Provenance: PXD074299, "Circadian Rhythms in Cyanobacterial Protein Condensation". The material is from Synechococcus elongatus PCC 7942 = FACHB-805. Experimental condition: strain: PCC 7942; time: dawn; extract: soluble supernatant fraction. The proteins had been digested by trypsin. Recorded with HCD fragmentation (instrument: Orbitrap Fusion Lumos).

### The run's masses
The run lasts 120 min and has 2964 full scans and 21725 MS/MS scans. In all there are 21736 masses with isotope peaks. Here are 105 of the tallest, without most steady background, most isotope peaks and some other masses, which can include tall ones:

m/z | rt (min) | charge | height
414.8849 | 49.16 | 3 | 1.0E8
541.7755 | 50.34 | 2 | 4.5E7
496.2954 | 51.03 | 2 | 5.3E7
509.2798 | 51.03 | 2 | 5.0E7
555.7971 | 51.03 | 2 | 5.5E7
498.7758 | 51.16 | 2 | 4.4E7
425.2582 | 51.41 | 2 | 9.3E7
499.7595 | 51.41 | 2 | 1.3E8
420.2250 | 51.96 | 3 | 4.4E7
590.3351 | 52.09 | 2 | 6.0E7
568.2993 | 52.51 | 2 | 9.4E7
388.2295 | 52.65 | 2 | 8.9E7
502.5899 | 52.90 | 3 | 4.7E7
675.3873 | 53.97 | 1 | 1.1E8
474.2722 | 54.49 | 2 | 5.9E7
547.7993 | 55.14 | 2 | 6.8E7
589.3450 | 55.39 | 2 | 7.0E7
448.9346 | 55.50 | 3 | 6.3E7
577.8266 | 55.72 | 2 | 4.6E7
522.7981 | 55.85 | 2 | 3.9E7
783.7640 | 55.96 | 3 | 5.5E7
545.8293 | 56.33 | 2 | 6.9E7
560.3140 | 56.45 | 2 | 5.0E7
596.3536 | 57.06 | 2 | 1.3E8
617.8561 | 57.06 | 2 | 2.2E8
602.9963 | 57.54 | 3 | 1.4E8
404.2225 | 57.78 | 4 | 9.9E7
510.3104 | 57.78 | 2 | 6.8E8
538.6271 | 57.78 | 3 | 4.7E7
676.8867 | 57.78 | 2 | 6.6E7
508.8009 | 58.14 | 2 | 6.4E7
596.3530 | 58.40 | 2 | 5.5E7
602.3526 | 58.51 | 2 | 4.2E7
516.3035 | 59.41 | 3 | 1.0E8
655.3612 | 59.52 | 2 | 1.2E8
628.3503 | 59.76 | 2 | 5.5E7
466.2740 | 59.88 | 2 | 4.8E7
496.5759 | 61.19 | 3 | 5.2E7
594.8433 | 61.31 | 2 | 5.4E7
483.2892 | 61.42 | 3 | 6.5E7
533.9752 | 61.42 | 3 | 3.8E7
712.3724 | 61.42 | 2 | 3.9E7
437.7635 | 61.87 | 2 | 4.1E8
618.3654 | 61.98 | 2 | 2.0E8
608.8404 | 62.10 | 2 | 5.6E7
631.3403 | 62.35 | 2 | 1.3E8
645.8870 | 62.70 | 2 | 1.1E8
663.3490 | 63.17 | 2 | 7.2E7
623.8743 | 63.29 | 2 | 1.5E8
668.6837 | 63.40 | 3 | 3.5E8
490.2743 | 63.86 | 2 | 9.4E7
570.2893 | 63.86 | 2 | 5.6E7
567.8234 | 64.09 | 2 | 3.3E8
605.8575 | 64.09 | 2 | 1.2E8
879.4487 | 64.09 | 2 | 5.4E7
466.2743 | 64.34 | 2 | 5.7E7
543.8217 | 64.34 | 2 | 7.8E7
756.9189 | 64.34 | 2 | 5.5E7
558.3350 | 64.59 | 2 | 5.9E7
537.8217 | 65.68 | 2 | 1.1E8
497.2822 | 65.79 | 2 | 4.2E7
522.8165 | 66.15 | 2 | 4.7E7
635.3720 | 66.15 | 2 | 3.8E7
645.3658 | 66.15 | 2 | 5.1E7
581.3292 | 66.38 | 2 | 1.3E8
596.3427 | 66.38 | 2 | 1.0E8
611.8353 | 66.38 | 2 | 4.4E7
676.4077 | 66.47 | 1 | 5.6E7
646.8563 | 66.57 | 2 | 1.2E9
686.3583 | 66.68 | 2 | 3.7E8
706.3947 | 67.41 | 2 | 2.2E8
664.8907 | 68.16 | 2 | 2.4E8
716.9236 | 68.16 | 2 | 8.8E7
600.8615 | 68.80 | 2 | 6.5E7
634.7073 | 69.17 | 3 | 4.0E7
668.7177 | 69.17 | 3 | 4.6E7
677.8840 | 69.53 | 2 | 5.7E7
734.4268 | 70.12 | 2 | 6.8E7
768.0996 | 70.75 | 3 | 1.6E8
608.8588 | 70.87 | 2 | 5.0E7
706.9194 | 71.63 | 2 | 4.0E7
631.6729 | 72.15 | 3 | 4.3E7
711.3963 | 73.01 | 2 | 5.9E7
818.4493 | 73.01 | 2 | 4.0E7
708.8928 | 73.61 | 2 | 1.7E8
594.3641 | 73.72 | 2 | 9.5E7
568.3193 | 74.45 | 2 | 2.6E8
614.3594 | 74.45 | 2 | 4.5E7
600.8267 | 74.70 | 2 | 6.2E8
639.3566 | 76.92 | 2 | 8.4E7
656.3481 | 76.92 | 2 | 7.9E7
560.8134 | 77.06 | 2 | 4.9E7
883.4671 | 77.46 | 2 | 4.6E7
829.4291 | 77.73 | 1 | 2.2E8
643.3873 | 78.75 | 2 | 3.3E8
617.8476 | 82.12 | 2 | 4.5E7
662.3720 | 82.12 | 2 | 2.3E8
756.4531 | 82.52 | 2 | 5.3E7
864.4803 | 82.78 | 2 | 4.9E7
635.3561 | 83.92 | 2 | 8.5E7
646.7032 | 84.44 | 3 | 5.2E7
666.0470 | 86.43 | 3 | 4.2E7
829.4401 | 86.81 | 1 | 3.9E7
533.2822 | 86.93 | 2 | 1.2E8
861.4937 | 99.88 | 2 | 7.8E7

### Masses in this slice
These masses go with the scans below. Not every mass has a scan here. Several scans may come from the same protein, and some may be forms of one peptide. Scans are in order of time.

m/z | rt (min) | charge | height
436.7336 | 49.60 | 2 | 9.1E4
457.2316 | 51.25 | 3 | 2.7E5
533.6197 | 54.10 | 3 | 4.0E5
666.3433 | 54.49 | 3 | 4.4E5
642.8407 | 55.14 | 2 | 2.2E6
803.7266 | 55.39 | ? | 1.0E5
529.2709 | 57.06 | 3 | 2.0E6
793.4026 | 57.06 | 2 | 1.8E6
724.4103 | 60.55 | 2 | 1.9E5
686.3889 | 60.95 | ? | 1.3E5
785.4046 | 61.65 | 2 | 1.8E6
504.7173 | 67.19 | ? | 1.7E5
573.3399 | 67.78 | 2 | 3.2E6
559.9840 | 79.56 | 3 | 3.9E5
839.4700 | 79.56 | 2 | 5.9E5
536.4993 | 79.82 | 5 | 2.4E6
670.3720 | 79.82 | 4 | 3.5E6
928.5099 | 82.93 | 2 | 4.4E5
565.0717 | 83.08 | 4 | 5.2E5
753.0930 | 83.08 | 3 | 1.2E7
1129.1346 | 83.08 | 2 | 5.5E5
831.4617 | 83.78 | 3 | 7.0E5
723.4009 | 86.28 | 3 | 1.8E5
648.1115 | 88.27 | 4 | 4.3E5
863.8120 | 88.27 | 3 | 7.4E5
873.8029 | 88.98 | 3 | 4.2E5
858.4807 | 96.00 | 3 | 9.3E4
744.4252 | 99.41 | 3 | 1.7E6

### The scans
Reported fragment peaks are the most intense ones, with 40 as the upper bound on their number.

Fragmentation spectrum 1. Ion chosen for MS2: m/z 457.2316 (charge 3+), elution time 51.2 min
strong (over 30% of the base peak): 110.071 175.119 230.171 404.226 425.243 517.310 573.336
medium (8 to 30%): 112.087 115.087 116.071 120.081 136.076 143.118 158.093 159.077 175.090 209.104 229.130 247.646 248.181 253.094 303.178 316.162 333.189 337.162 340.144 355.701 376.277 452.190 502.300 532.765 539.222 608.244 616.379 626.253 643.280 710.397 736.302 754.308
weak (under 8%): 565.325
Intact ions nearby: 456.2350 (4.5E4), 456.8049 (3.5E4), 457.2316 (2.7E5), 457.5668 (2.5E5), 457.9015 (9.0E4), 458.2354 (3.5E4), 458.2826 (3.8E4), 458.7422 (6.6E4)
Leading candidate: AQHDSSQVLASAR
Confidence: 99%
Source protein: Proline--tRNA ligase (proS, Q31LT0)
Fragment assignments:
175.12	y1
333.19	y3
404.23	y4
517.31	y5
616.38	y6
337.16	b3
452.19	b4
539.22	b5
626.25	b6
754.31	b7
158.09	y1-NH3
229.13	y2-NH3
316.16	y3-NH3
608.24	b6-H2O
736.30	b7-H2O
159.08	int(AS)
253.09	int(HD)
110.07	Imm-H
112.09	Imm-R-NH3

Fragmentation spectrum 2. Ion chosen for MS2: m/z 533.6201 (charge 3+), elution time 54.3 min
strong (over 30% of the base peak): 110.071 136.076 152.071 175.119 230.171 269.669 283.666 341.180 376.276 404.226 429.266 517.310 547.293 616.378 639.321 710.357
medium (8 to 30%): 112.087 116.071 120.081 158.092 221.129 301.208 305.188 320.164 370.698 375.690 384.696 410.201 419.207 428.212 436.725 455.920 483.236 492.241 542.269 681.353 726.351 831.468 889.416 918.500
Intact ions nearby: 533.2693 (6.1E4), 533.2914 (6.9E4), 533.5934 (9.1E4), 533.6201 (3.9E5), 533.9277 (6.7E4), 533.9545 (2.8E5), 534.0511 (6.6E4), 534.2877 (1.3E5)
Relative to scan 1, this peptide measures about 229.17 Da heavier. Recurring here: that scan's y1, y4, y5 and y6. Shifted by that mass: scan 1's b4 to 681.35.
Leading candidate: [TMT6plex]-AQHDSSQVLASAR
Confidence: 99%
Source protein: Proline--tRNA ligase (proS, Q31LT0)
Fragment assignments:
175.12	y1
404.23	y4
517.31	y5
616.38	y6
831.47	y8
918.50	y9
301.21	b1
429.27	b2
283.67	b3++
681.35	b4
341.18	b4++
384.70	b5++
428.21	b6++
492.24	b7++
158.09	y1-NH3
375.69	b5-H2O++
419.21	b6-H2O++
483.24	b7-H2O++
110.07	Imm-H
112.09	Imm-R-NH3
230.17	cleaved tag

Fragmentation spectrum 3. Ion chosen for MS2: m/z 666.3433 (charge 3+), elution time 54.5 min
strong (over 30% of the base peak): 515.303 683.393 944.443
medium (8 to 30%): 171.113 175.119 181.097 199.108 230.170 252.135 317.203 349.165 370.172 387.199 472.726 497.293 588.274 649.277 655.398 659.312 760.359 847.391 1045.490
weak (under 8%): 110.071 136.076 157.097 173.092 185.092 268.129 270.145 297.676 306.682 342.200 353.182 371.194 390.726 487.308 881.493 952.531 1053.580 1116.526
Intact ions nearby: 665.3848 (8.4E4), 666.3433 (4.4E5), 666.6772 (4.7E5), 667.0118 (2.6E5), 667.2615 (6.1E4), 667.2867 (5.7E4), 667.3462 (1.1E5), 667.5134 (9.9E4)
Leading candidate: [TMT6plex]-SPTPAPTATPSTASNPDR
Confidence: 99%
Source protein: DUF3747 domain-containing protein (Synpcc7942_0630, Q31QK7)
Fragment assignments:
175.12	y1
387.20	y3
588.27	y5
659.31	y6
760.36	y7
847.39	y8
944.44	y9
472.73	y9++
1045.49	y10
1116.53	y11
317.20	b1
515.30	b3
683.39	b5
881.49	b7
952.53	b8
1053.58	b9
370.17	y3-NH3
497.29	b3-H2O
487.31	a3
655.40	a5
157.10	int(PS-CO)
171.11	int(PT-CO)
173.09	int(TA)
181.10	int(PT-H2O)
185.09	int(PS)
199.11	int(PT)
252.14	int(TPA-H2O)
270.15	int(TPA)
371.19	int(PTAT)
230.17	cleaved tag

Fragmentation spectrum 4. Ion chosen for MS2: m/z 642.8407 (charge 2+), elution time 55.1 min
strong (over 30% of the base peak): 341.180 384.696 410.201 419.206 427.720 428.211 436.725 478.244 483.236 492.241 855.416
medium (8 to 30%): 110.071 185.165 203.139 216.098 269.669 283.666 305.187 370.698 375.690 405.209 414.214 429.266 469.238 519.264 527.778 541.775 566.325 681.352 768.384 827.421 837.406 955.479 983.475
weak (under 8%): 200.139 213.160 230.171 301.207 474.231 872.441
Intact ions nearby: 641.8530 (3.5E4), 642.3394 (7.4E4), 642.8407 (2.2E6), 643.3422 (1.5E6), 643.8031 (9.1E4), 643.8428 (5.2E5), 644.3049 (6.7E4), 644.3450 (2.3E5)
Against scan 2, the neutral mass is about 314.17 Da lighter. Recurring here: scan 2's b1, b2, b4, b5++, b6++ and b7++. Shifted by that mass: scan 2's y5 to 203.14 (y2 here).
Leading candidate: [TMT6plex]-AQHDSSQVLA
Confidence: 99%
Source protein: Proline--tRNA ligase (proS, Q31LT0)
Fragment assignments:
203.14	y2
301.21	b1
429.27	b2
566.33	b3
681.35	b4
768.38	b5
384.70	b5++
855.42	b6
428.21	b6++
983.48	b7
492.24	b7++
541.78	b8++
375.69	b5-H2O++
837.41	b6-H2O
419.21	b6-H2O++
483.24	b7-H2O++
827.42	a6
955.48	a7
185.17	int(VL-CO)
213.16	int(VL)
216.10	int(SQ)
110.07	Imm-H
230.17	cleaved tag

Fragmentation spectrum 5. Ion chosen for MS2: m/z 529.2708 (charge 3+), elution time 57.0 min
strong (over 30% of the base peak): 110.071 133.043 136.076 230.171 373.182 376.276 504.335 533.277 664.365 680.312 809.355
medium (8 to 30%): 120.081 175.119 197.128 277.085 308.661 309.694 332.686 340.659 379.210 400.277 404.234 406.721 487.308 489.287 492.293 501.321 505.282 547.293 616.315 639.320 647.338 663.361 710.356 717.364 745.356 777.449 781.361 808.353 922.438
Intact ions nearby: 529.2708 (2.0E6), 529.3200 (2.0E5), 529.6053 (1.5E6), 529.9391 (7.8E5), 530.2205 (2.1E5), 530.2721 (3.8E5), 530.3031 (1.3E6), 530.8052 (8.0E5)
Leading candidate: [TMT6plex]-SSEM[Oxidation]ELC[Carbamidomethyl]QK[TMT6plex]
Confidence: 99%
Source protein: Phosphate-binding protein (Synpcc7942_2444, Q31KE5)
Fragment assignments:
376.28	y1
504.34	y2
664.37	y3
332.69	y3++
777.45	y4
404.23	b2
533.28	b3
680.31	b4
809.36	b5
922.44	b6
487.31	y2-NH3
647.34	y3-NH3
616.32	b4-CH4SO
745.36	b5-CH4SO
505.28	a3
781.36	a5
277.09	int(EM[Oxidation])
133.04	Imm-C(cam)
230.17	cleaved tag

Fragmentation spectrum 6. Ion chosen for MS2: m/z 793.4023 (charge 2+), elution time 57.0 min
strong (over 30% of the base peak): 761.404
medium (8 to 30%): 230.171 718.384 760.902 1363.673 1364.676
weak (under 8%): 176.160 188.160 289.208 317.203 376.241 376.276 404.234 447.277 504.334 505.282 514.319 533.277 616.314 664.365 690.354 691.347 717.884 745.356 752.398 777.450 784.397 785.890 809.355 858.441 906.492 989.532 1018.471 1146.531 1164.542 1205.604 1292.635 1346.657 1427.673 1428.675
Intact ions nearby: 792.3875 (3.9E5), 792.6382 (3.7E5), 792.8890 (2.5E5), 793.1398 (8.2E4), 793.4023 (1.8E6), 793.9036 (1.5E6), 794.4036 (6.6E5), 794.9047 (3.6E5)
The same neutral mass as scan 5, at another charge and at about the same time. Shared peaks include scan 5's b2, b3, b5, y1, y2, y3 and y4.
Leading candidate: [TMT6plex]-SSEM[Oxidation]ELC[Carbamidomethyl]QK[TMT6plex]
Confidence: 99%
Source protein: Phosphate-binding protein (Synpcc7942_2444, Q31KE5)
Fragment assignments:
376.28	y1
504.33	y2
664.37	y3
777.45	y4
906.49	y5
317.20	b1
404.23	b2
533.28	b3
809.36	b5
989.53	y6-CH4SO
1205.60	y8-CH4SO
616.31	b4-CH4SO
745.36	b5-CH4SO
858.44	b6-CH4SO
1018.47	b7-CH4SO
1146.53	b8-CH4SO
289.21	a1
376.24	a2
505.28	a3
761.40	precursor-CH4SO++
784.40	precursor-H2O++
230.17	cleaved tag

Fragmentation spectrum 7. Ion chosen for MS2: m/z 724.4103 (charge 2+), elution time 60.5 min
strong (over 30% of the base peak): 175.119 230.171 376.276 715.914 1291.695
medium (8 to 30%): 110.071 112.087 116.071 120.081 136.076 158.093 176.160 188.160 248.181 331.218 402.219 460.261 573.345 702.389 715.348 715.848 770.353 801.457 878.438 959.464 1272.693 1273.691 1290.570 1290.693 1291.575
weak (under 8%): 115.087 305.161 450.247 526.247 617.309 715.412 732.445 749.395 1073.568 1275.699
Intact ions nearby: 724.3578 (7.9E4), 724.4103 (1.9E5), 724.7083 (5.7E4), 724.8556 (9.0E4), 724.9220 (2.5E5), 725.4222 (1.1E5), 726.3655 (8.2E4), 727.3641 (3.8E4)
Leading candidate: [TMT6plex]-GDQSVNEIK[TMT6plex]
Confidence: 99%
Source protein: Proline--tRNA ligase (proS, Q31LT0)
Fragment assignments:
376.28	y1
732.45	y4
402.22	b2
617.31	b4
959.46	b7
715.41	precursor-H2O++
230.17	cleaved tag

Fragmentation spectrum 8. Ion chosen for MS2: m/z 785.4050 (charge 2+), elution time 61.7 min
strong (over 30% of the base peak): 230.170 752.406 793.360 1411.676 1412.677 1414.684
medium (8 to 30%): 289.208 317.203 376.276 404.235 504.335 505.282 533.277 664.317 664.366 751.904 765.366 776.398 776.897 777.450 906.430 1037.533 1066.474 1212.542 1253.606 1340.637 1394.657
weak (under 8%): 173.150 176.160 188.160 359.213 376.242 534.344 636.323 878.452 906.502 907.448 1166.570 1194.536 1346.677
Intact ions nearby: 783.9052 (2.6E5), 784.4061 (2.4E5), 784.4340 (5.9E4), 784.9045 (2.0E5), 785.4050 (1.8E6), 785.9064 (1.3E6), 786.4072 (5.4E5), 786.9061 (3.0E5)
Against scan 6, the neutral mass is about 15.99 Da lighter. The peaks in common include scan 6's b1, b2, b3, y1, y2, y3 and y4. Moved by the same mass: scan 6's b5 to 793.36.
Leading candidate: [TMT6plex]-SSEMELC[Carbamidomethyl]QK[TMT6plex]
Confidence: 99%
Source protein: Phosphate-binding protein (Synpcc7942_2444, Q31KE5)
Fragment assignments:
376.28	y1
504.34	y2
664.37	y3
777.45	y4
1037.53	y6
1166.57	y7
1253.61	y8
317.20	b1
404.24	b2
533.28	b3
664.32	b4
793.36	b5
1066.47	b7
1194.54	b8
289.21	a1
376.24	a2
505.28	a3
636.32	a4
765.37	a5
776.40	precursor-H2O++
776.90	precursor-NH3++
230.17	cleaved tag

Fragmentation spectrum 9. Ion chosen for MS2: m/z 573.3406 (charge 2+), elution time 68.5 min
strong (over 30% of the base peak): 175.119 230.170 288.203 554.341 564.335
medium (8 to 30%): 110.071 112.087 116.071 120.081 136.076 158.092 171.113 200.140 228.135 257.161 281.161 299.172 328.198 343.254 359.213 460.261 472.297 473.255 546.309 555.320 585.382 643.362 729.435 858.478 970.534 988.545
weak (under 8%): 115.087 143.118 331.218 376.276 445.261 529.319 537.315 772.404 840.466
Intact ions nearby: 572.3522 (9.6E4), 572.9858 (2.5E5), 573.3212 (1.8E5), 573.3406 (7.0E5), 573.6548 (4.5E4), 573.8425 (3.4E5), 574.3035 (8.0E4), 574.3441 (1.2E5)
Leading candidate: [TMT6plex]-LEIESGLR
Confidence: 90%
Source protein: Diguanylate cyclase/phosphodiesterase (GGDEF & EAL domains) with PAS/PAC sensor(S) (Synpcc7942_1382, Q31NF7)
Fragment assignments:
175.12	y1
288.20	y2
343.25	b1
472.30	b2
585.38	b3
858.48	b6
158.09	y1-NH3
328.20	y3-NH3
840.47	b6-H2O
564.34	precursor-H2O++
112.09	Imm-R-NH3
230.17	cleaved tag

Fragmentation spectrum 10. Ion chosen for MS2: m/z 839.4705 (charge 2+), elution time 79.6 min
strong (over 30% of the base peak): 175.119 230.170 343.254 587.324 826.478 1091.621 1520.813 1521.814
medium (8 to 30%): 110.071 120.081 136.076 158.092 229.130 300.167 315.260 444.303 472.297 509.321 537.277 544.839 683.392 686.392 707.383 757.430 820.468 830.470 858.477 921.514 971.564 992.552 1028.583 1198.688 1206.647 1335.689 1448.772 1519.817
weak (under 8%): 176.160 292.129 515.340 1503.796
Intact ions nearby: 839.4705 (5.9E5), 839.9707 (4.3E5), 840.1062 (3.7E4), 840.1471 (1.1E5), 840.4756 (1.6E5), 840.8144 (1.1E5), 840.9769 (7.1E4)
Leading candidate: [TMT6plex]-LEDVATIGIGYAAR
Confidence: 99%
Source protein: DUF1995 domain-containing protein (Synpcc7942_1930, Q31LV9)
Fragment assignments:
175.12	y1
537.28	y5
707.38	y7
820.47	y8
921.51	y9
992.55	y10
1091.62	y11
1206.65	y12
1335.69	y13
343.25	b1
472.30	b2
587.32	b3
686.39	b4
757.43	b5
858.48	b6
971.56	b7
1028.58	b8
1198.69	b10
158.09	y1-NH3
229.13	y2-NH3
300.17	y3-NH3
315.26	a1
444.30	a2
830.47	precursor-H2O++
292.13	int(GYA)
136.08	Imm-Y
230.17	cleaved tag

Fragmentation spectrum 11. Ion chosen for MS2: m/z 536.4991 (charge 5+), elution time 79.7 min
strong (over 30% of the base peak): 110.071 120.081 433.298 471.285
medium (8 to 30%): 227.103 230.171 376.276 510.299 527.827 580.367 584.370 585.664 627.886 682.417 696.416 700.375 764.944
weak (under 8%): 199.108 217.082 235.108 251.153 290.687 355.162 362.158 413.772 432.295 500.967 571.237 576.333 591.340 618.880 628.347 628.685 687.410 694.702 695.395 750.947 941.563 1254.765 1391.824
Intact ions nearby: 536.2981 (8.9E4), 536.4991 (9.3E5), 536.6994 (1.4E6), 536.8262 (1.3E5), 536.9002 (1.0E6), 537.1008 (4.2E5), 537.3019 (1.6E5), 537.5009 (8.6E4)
Leading candidate: [TMT6plex]-RDVLIDLLSHHPEQTDFGK[TMT6plex]
Confidence: 99%
Source protein: Glucose-1-phosphate adenylyltransferase (glgC, Q31QN4)
Fragment assignments:
376.28	y1
433.30	y2
580.37	y3
290.69	y3++
695.40	y4
251.15	b2++
413.77	b5++
941.56	b6
471.29	b6++
527.83	b7++
584.37	b8++
1254.77	b9
627.89	b9++
1391.82	b10
696.42	b10++
764.94	b11++
510.30	b11+++
585.66	b13+++
628.35	b14+++
700.38	b16+++
618.88	b9-H2O++
687.41	b10-H2O++
199.11	int(PE-CO)
217.08	int(TD)
227.10	int(PE)
355.16	int(PEQ)
362.16	int(SHH)
571.24	int(PEQTD)
110.07	Imm-H
120.08	Imm-F
230.17	cleaved tag
628.69	b14+++ iso1

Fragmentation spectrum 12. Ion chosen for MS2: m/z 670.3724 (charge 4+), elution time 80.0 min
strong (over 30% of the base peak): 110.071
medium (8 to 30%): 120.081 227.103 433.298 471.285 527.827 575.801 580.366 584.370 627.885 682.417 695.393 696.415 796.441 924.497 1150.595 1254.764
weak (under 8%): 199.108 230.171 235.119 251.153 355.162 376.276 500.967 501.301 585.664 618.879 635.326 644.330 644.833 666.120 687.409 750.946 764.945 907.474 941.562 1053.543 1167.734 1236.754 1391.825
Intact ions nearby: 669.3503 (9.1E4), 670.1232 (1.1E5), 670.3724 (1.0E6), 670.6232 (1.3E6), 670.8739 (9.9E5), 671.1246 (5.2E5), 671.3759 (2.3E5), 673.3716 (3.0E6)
Same neutral mass as scan 11, in a different charge state and at about the same time. Shared peaks include that scan's b10, b10++, b11++, b13+++, y1, y2, y3 and y4.
Leading candidate: [TMT6plex]-RDVLIDLLSHHPEQTDFGK[TMT6plex]
Confidence: 99%
Source protein: Glucose-1-phosphate adenylyltransferase (glgC, Q31QN4)
Fragment assignments:
376.28	y1
433.30	y2
580.37	y3
695.39	y4
796.44	y5
924.50	y6
1053.54	y7
1150.60	y8
575.80	y8++
644.33	y9++
501.30	b2
251.15	b2++
941.56	b6
471.29	b6++
527.83	b7++
1167.73	b8
584.37	b8++
1254.76	b9
627.89	b9++
1391.83	b10
696.42	b10++
764.95	b11++
585.66	b13+++
907.47	y6-NH3
635.33	y9-H2O++
1236.75	b9-H2O
618.88	b9-H2O++
687.41	b10-H2O++
666.12	precursor-NH3++++
199.11	int(PE-CO)
227.10	int(PE)
235.12	int(HP)
355.16	int(PEQ)
110.07	Imm-H
120.08	Imm-F
230.17	cleaved tag
644.83	y9++ iso1

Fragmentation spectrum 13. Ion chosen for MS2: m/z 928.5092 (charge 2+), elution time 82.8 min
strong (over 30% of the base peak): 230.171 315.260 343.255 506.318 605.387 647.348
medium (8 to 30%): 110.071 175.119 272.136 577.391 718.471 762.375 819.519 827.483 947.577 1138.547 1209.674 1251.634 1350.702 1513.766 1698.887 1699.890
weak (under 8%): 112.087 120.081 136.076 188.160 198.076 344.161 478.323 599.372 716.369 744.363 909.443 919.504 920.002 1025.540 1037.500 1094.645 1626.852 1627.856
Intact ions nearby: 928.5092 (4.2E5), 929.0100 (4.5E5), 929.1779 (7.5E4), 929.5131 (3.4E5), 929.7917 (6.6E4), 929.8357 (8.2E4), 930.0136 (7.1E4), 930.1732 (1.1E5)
Leading candidate: [TMT6plex]-IYVLTQFN[Deamidated]SASLNR
Confidence: 99%
Source protein: Glucose-1-phosphate adenylyltransferase (glgC, Q31QN4)
Fragment assignments:
175.12	y1
647.35	y6
762.38	y7
909.44	y8
1037.50	y9
1138.55	y10
1251.63	y11
1350.70	y12
1513.77	y13
343.26	b1
506.32	b2
605.39	b3
718.47	b4
819.52	b5
947.58	b6
1094.65	b7
1209.67	b8
272.14	y2-NH3
744.36	y7-H2O
315.26	a1
478.32	a2
577.39	a3
919.50	precursor-H2O++
920.00	precursor-NH3++
112.09	Imm-R-NH3
120.08	Imm-F
136.08	Imm-Y
230.17	cleaved tag

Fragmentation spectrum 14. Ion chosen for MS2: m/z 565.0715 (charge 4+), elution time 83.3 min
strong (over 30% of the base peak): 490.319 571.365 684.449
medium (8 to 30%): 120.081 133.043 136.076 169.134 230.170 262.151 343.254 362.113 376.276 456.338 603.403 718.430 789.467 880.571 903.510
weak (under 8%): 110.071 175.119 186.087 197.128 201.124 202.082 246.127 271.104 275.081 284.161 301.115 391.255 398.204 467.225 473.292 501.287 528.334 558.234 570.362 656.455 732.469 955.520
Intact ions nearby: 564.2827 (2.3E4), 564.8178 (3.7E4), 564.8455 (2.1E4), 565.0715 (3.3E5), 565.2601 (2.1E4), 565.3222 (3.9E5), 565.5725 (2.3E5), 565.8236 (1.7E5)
Leading candidate: [TMT6plex]-LIDIPVSNC[Carbamidomethyl]INADINK[TMT6plex]
Confidence: 99%
Source protein: Glucose-1-phosphate adenylyltransferase (glgC, Q31QN4)
Fragment assignments:
376.28	y1
490.32	y2
603.40	y3
718.43	y4
789.47	y5
903.51	y6
343.25	b1
456.34	b2
571.37	b3
684.45	b4
880.57	b6
473.29	y2-NH3
656.46	a4
169.13	int(PV-CO)
186.09	int(NA)
197.13	int(PV)
202.08	int(SN)
275.08	int(NC[Carbamidomethyl])
284.16	int(PVS)
301.12	int(NAD)
362.11	int(SNC[Carbamidomethyl])
398.20	int(PVSN)
558.23	int(PVSNC[Carbamidomethyl])
133.04	Imm-C(cam)
230.17	cleaved tag

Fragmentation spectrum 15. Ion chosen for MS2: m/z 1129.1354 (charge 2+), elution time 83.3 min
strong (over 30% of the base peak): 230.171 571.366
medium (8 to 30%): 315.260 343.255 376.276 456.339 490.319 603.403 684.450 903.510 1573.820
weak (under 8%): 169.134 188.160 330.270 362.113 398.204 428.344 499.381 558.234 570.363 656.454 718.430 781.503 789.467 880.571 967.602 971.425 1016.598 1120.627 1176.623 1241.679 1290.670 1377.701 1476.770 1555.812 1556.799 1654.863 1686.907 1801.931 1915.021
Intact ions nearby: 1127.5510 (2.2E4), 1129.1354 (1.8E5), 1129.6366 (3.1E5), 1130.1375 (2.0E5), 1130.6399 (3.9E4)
Same neutral mass as scan 14, at another charge and at about the same time. The peaks in common include scan 14's b4, b6, y1, y2, y3, y4, y5 and y6.
Leading candidate: [TMT6plex]-LIDIPVSNC[Carbamidomethyl]INADINK[TMT6plex]
Confidence: 99%
Source protein: Glucose-1-phosphate adenylyltransferase (glgC, Q31QN4)
Fragment assignments:
376.28	y1
490.32	y2
603.40	y3
718.43	y4
789.47	y5
903.51	y6
1016.60	y7
1176.62	y8
1290.67	y9
1377.70	y10
1476.77	y11
1573.82	y12
1686.91	y13
1801.93	y14
1915.02	y15
343.26	b1
456.34	b2
571.37	b3
684.45	b4
781.50	b5
880.57	b6
967.60	b7
1241.68	b9
1654.86	b13
1555.81	y12-H2O
1556.80	y12-NH3
315.26	a1
428.34	a2
656.45	a4
1120.63	precursor-NH3++
362.11	int(SNC[Carbamidomethyl])
398.20	int(PVSN)
558.23	int(PVSNC[Carbamidomethyl])
230.17	cleaved tag

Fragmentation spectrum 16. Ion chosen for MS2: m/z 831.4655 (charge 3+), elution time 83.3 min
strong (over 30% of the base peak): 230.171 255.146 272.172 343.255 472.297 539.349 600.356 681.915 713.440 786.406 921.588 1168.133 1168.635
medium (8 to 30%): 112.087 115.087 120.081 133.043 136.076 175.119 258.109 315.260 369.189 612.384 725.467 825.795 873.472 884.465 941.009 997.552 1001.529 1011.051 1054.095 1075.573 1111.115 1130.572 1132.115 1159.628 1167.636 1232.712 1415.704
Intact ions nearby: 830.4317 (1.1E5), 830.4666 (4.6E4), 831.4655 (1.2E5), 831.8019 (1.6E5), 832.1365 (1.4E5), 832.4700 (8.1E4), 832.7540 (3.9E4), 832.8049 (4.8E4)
Leading candidate: [TMT6plex]-LEQLC[Carbamidomethyl]QEIGDRPVILLNPR
Confidence: 99%
Source protein: DUF1995 domain-containing protein (Synpcc7942_1930, Q31LV9)
Fragment assignments:
175.12	y1
272.17	y2
612.38	y5
725.47	y6
921.59	y8
539.35	y9++
681.92	y12++
1011.05	y17++
1075.57	y18++
343.26	b1
472.30	b2
600.36	b3
713.44	b4
873.47	b5
1001.53	b6
1130.57	b7
1415.70	b10
786.41	b11++
884.47	b13++
941.01	b14++
997.55	b15++
1054.10	b16++
1111.12	b17++
255.15	y2-NH3
369.19	y3-NH3
1232.71	y11-NH3
315.26	a1
825.80	precursor-NH3+++
258.11	int(EQ)
112.09	Imm-R-NH3
133.04	Imm-C(cam)
230.17	cleaved tag

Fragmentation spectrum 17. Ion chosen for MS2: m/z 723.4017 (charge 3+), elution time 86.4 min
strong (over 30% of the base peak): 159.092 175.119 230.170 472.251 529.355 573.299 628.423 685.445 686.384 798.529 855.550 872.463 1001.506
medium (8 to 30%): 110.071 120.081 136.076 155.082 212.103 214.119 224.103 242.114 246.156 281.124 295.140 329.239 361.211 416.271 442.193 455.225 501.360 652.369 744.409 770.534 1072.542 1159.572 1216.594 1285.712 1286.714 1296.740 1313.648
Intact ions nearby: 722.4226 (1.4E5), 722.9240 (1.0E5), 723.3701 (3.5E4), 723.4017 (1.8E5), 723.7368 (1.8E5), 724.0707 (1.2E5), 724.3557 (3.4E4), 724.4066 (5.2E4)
Leading candidate: [TMT6plex]-VSIVGLGPGSAEWLTPEAR
Confidence: 99%
Source protein: Precorrin-3 methyltransferase (Synpcc7942_1854, Q31M35)
Fragment assignments:
175.12	y1
246.16	y2
472.25	y4
573.30	y5
686.38	y6
872.46	y7
1001.51	y8
1072.54	y9
1159.57	y10
1216.59	y11
1313.65	y12
329.24	b1
416.27	b2
529.36	b3
628.42	b4
685.45	b5
798.53	b6
855.55	b7
1296.74	b12
455.23	y4-NH3
501.36	a3
770.53	a6
155.08	int(GP)
212.10	int(GPG)
224.10	int(PGS-H2O)
242.11	int(PGS)
442.19	int(PGSAE)
159.09	Imm-W
230.17	cleaved tag

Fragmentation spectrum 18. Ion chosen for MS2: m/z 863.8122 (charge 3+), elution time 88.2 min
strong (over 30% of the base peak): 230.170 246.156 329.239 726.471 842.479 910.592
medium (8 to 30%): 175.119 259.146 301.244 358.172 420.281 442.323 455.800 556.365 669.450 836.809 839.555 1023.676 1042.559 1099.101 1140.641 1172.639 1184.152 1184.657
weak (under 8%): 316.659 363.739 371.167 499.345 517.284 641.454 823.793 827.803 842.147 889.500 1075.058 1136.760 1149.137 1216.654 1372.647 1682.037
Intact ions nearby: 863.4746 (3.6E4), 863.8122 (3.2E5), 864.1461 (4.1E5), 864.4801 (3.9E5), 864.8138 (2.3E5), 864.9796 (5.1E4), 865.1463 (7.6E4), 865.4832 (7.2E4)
Leading candidate: [TMT6plex]-VLGGIGIAIISTSQGIM[Oxidation]TDRDAR
Confidence: 99%
Source protein: Small ribosomal subunit protein uS8 (rpsH, Q31L20)
Fragment assignments:
175.12	y1
246.16	y2
517.28	y4
259.15	y4++
316.66	y5++
329.24	b1
442.32	b2
499.35	b3
556.37	b4
669.45	b5
726.47	b6
839.56	b7
910.59	b8
1023.68	b9
1136.76	b10
1172.64	b21++
301.24	a1
641.45	a5
842.48	precursor-CH4SO+++
230.17	cleaved tag

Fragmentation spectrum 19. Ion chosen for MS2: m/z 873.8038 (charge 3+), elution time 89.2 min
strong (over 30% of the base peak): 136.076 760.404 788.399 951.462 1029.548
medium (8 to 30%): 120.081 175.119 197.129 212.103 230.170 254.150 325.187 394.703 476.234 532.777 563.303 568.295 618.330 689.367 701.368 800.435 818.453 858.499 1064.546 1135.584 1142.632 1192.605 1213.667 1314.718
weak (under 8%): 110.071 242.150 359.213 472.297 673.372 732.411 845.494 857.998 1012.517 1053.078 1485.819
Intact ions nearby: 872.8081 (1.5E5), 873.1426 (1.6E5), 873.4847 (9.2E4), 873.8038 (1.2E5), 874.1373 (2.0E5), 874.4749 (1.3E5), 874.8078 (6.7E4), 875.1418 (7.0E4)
Leading candidate: [TMT6plex]-ELSNDYIAGLTALPNPTFQGLR
Confidence: 99%
Source protein: Phycocyanobilin:ferredoxin oxidoreductase (pcyA, Q8KPS9)
Fragment assignments:
175.12	y1
818.45	y7
1029.55	y9
1142.63	y10
1213.67	y11
1314.72	y12
359.21	b1
472.30	b2
673.37	b4
788.40	b5
951.46	b6
1064.55	b7
1135.58	b8
1192.61	b9
800.44	y7-H2O
1012.52	y9-NH3
563.30	y10-NH3++
760.40	a5
212.10	int(PN)
242.15	int(IAG)
325.19	int(LPN)
120.08	Imm-F
136.08	Imm-Y
230.17	cleaved tag

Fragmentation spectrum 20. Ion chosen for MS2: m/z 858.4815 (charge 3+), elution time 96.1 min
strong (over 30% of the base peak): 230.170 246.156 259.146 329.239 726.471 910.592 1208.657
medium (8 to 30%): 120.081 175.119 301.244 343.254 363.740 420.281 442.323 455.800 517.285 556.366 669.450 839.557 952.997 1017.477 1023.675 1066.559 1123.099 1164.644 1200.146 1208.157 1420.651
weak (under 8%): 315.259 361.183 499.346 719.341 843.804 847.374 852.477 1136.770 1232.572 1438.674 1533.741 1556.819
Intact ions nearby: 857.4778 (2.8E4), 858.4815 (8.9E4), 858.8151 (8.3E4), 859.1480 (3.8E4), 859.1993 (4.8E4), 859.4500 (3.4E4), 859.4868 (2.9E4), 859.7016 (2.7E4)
Compared with scan 18, the neutral mass is about 15.99 Da lighter. Recurring here: scan 18's b7, b8, b9, b10, y1, y2, y4 and y4++. Shifted by that mass, divided by the ion's charge: scan 18's b21++ to 1164.64.
Leading candidate: [TMT6plex]-VLGGIGIAIISTSQGIMTDRDAR
Confidence: 99%
Source protein: Small ribosomal subunit protein uS8 (rpsH, Q31L20)
Fragment assignments:
175.12	y1
246.16	y2
361.18	y3
517.29	y4
259.15	y4++
719.34	y13++
953.00	y18++
1066.56	y21++
1123.10	y22++
329.24	b1
442.32	b2
499.35	b3
556.37	b4
669.45	b5
726.47	b6
839.56	b7
910.59	b8
1023.68	b9
1136.77	b10
1164.64	b21++
847.37	y7-NH3
1017.48	y9-NH3
1232.57	y11-NH3
1420.65	y13-NH3
1533.74	y14-NH3
301.24	a1
852.48	precursor-H2O+++
230.17	cleaved tag

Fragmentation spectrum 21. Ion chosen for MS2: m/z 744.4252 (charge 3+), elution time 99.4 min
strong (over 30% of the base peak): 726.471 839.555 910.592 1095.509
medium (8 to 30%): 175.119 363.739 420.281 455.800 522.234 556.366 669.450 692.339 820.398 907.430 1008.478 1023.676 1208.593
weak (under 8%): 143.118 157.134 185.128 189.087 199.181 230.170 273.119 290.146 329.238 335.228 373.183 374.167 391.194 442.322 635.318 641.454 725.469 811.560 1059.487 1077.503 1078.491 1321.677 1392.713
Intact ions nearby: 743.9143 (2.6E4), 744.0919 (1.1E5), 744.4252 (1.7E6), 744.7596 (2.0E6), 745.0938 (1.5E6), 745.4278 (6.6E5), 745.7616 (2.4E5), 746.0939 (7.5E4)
Relative to scan 20, this peptide measures about 342.17 Da lighter. Shared peaks include that scan's b2, b4, b5, b6, b7, b8, b9 and y1.
Leading candidate: [TMT6plex]-VLGGIGIAIISTSQGIMTDR
Confidence: 99%
Source protein: Small ribosomal subunit protein uS8 (rpsH, Q31L20)
Fragment assignments:
175.12	y1
290.15	y2
391.19	y3
522.23	y4
635.32	y5
692.34	y6
820.40	y7
907.43	y8
1008.48	y9
1095.51	y10
1208.59	y11
1321.68	y12
1392.71	y13
329.24	b1
442.32	b2
556.37	b4
669.45	b5
726.47	b6
839.56	b7
910.59	b8
1023.68	b9
273.12	y2-NH3
373.18	y3-H2O
374.17	y3-NH3
1077.50	y10-H2O
1078.49	y10-NH3
641.45	a5
811.56	a7
157.13	int(IA-CO)
185.13	int(IA)
189.09	int(ST)
230.17	cleaved tag

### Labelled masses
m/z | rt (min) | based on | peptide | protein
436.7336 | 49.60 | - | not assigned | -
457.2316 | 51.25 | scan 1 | AQHDSSQVLASAR | proS
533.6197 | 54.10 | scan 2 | [TMT6plex]-AQHDSSQVLASAR | proS
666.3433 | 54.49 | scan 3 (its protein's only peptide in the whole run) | [TMT6plex]-SPTPAPTATPSTASNPDR | DUF3747 domain-containing protein (Q31QK7) (rests on one peptide)
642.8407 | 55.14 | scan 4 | [TMT6plex]-AQHDSSQVLA | proS
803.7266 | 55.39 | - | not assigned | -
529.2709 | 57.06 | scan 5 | [TMT6plex]-SSEM[Oxidation]ELC[Carbamidomethyl]QK[TMT6plex] | Phosphate-binding protein (Q31KE5)
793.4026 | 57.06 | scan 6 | [TMT6plex]-SSEM[Oxidation]ELC[Carbamidomethyl]QK[TMT6plex] | Phosphate-binding protein (Q31KE5)
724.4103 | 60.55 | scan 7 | [TMT6plex]-GDQSVNEIK[TMT6plex] | proS
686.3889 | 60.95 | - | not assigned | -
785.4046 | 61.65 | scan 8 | [TMT6plex]-SSEMELC[Carbamidomethyl]QK[TMT6plex] | Phosphate-binding protein (Q31KE5)
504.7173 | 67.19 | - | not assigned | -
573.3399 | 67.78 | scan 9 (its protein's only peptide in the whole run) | [TMT6plex]-LEIESGLR | Diguanylate cyclase/phosphodiesterase (GGDEF & EAL domains) with PAS/PAC sensor(S) (Q31NF7) (rests on one peptide)
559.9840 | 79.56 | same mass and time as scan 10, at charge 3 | [TMT6plex]-LEDVATIGIGYAAR | DUF1995 domain-containing protein (Q31LV9)
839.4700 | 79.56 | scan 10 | [TMT6plex]-LEDVATIGIGYAAR | DUF1995 domain-containing protein (Q31LV9)
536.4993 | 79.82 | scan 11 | [TMT6plex]-RDVLIDLLSHHPEQTDFGK[TMT6plex] | glgC
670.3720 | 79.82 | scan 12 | [TMT6plex]-RDVLIDLLSHHPEQTDFGK[TMT6plex] | glgC
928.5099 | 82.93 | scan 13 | [TMT6plex]-IYVLTQFN[Deamidated]SASLNR | glgC
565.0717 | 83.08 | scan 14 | [TMT6plex]-LIDIPVSNC[Carbamidomethyl]INADINK[TMT6plex] | glgC
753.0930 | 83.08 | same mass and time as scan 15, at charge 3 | [TMT6plex]-LIDIPVSNC[Carbamidomethyl]INADINK[TMT6plex] | glgC
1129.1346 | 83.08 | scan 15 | [TMT6plex]-LIDIPVSNC[Carbamidomethyl]INADINK[TMT6plex] | glgC
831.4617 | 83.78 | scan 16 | [TMT6plex]-LEQLC[Carbamidomethyl]QEIGDRPVILLNPR | DUF1995 domain-containing protein (Q31LV9)
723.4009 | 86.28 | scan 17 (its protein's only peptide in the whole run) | [TMT6plex]-VSIVGLGPGSAEWLTPEAR | Precorrin-3 methyltransferase (Q31M35) (rests on one peptide)
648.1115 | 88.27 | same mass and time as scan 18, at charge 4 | [TMT6plex]-VLGGIGIAIISTSQGIM[Oxidation]TDRDAR | rpsH
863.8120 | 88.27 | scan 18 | [TMT6plex]-VLGGIGIAIISTSQGIM[Oxidation]TDRDAR | rpsH
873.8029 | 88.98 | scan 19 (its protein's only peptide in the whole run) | [TMT6plex]-ELSNDYIAGLTALPNPTFQGLR | pcyA (rests on one peptide)
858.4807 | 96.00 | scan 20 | [TMT6plex]-VLGGIGIAIISTSQGIMTDRDAR | rpsH
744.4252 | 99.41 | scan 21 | [TMT6plex]-VLGGIGIAIISTSQGIMTDR | rpsH

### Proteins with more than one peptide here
- Scans 1, 2, 4 and 7: 3 peptides of Proline--tRNA ligase (proS, Q31LT0). These scans cover residues 303-311 and 422-434 of its 600 residues.
- Scans 10 and 16: 2 peptides of DUF1995 domain-containing protein (Synpcc7942_1930, Q31LV9). These scans cover residues 113-145 of its 247 residues.
- Scans 11, 12, 13, 14 and 15: 3 peptides of Glucose-1-phosphate adenylyltransferase (glgC, Q31QN4). These scans cover residues 37-66 and 218-236 of its 430 residues.
- Scans 18, 20 and 21: 2 peptides of Small ribosomal subunit protein uS8 (rpsH, Q31L20). These scans cover residues 98-120 of its 133 residues.